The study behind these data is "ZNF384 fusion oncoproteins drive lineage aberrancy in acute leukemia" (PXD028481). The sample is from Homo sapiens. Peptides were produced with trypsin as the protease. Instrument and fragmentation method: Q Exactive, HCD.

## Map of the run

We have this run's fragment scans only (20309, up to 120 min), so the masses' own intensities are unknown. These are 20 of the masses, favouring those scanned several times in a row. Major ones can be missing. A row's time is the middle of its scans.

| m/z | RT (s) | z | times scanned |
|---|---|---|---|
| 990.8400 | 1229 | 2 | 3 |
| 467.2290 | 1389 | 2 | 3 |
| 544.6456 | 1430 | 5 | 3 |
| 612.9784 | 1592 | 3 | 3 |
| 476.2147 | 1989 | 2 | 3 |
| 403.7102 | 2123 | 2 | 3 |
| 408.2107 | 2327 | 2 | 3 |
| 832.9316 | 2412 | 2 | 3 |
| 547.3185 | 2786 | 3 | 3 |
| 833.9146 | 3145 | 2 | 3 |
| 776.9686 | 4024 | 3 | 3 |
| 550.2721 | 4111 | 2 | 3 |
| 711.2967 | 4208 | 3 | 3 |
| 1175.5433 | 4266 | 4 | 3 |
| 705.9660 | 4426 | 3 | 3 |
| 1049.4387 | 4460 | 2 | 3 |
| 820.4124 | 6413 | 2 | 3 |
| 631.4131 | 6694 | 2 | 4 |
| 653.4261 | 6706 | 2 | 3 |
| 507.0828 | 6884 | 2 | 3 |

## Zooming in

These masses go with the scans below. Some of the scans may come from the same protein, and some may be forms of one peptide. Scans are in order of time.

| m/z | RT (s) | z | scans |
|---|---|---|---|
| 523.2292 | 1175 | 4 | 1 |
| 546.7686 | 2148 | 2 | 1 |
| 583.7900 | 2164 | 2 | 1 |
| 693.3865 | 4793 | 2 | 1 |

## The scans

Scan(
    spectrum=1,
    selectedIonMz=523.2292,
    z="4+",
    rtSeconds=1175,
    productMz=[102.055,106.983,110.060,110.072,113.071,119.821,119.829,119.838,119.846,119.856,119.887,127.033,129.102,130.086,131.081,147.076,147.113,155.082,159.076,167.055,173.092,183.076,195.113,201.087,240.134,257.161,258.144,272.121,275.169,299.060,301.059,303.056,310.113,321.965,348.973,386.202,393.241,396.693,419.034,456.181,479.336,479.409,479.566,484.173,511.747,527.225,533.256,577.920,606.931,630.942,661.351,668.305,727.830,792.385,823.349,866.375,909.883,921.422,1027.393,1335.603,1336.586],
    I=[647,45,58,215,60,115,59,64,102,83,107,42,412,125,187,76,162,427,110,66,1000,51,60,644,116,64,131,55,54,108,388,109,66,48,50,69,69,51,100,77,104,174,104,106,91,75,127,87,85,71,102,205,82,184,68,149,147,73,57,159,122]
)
Ranking:
#1 AEASSGDHPTDTEMKEEQK: near certain
Labelled peaks:
- 102.055: immonium E
- 110.072: immonium H
- 129.102: y1-H2O+
- 130.086: y1-NH3+
- 131.081: int AS-CO
- 147.113: y1+
- 159.076: int AS
- 173.092: a2+
- 183.076: b2-H2O+
- 201.087: b2+
- 257.161: y2-H2O+
- 258.144: y2-NH3+
- 272.121: b3+
- 275.169: y2+
- 310.113: int GDH
- 386.202: y3-H2O+
- 396.693: y6++
- 511.747: y8++
- 533.256: y4+
- 577.920: y15+++
- 606.931: y16+++
- 661.351: y5+
- 668.305: y11++
- 727.830: y12-H2O++
- 792.385: y6+
- 866.375: y15++
- 909.883: y16++
- 921.422: y7+
- 1335.603: y11+

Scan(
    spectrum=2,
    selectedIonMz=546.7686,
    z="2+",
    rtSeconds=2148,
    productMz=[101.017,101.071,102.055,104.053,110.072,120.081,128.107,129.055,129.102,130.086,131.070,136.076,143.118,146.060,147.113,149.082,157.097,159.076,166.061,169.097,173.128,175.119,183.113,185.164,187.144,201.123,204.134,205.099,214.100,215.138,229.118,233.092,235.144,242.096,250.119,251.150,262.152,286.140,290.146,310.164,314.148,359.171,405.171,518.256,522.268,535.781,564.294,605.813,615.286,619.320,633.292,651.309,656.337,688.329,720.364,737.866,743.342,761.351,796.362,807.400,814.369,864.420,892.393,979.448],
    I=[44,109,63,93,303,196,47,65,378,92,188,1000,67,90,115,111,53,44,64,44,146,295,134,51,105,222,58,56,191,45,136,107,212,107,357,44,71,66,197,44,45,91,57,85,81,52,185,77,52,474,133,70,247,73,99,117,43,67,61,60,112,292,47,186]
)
Ranking:
#1 LDGSTPAFER: near certain
Labelled peaks:
- 102.055: immonium E
- 120.081: immonium F
- 175.119: y1+
- 201.123: a2+
- 229.118: b2+
- 286.140: b3+
- 310.164: y5++
- 522.268: y4+
- 619.320: y5+
- 720.364: y6+
- 807.400: y7+
- 864.420: y8+
- 979.448: y9+

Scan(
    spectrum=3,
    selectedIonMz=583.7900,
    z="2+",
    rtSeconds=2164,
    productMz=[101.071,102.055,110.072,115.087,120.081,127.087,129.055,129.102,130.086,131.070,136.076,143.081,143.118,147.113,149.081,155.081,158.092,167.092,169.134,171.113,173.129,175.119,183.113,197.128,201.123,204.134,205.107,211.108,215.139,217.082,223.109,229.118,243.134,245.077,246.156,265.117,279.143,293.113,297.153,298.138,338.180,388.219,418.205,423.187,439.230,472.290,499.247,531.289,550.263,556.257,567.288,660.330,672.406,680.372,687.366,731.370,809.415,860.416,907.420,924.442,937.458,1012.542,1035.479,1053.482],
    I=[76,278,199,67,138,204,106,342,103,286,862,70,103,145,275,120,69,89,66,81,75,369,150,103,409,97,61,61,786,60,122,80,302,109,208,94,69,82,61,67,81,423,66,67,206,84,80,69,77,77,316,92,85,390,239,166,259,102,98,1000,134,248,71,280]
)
Ranking:
#1 EVSYGLEPSGK selected as M+1: near certain
Labelled peaks:
- 102.055: a1+
- 129.102: y1-H2O+
- 130.086: y1-NH3+
- 136.076: immonium Y
- 147.113: y1+
- 201.123: a2+
- 204.134: y2+
- 211.108: b2-H2O+
- 229.118: b2+
- 298.138: b3-H2O+
- 388.219: y4+
- 499.247: y5-H2O+
- 687.366: y7+
- 937.458: y9+

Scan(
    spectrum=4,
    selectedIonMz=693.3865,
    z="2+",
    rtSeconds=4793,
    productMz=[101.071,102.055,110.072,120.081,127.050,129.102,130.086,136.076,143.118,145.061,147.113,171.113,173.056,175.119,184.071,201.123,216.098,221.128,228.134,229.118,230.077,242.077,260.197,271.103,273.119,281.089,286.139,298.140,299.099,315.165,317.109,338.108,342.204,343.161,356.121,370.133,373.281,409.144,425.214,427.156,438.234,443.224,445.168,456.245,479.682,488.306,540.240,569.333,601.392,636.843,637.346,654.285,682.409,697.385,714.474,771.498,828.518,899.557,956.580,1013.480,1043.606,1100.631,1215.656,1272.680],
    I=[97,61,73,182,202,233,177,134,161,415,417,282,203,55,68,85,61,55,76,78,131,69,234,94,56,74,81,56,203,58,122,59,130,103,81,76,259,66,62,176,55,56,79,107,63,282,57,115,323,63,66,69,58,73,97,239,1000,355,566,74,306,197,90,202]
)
Ranking:
#1 LGN(+0.98)GSGAGGILDLLK: near certain
Labelled peaks:
- 127.050: int GS-H2O
- 129.102: y1-H2O+
- 130.086: y1-NH3+
- 143.118: a2+
- 145.061: int GS
- 147.113: y1+
- 171.113: b2+
- 173.056: int GN(+0.98)
- 201.123: int LD-CO
- 216.098: int SGA
- 228.134: int GGI
- 229.118: int LD
- 230.077: int GN(+0.98)G
- 260.197: y2+
- 273.119: int GSGA
- 286.139: b3+
- 315.165: a4+
- 317.109: int GN(+0.98)GS
- 342.204: int ILD
- 343.161: b4+
- 373.281: y3+
- 488.306: y4+
- 540.240: b7-H2O+
- 601.392: y5+
- 636.843: y14++
- 637.346: y14++ 13C
- 654.285: b9-H2O+
- 714.474: y6+
- 771.498: y7+
- 828.518: y8+
- 899.557: y9+
- 956.580: y10+
- 1013.480: b12+
- 1043.606: y11+
- 1100.631: y12+
- 1215.656: y13+
- 1272.680: y14+

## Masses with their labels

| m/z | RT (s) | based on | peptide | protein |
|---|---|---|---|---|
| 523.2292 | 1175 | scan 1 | AEASSGDHPTDTEMKEEQK | FKBP4 |
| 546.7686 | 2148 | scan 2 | LDGSTPAFER | RAD54L2 |
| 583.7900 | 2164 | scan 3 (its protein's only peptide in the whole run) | EVSYGLEPSGK selected as M+1 | HOXC11 (rests on one peptide) |
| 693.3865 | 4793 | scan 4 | LGN(+0.98)GSGAGGILDLLK | PHF8 |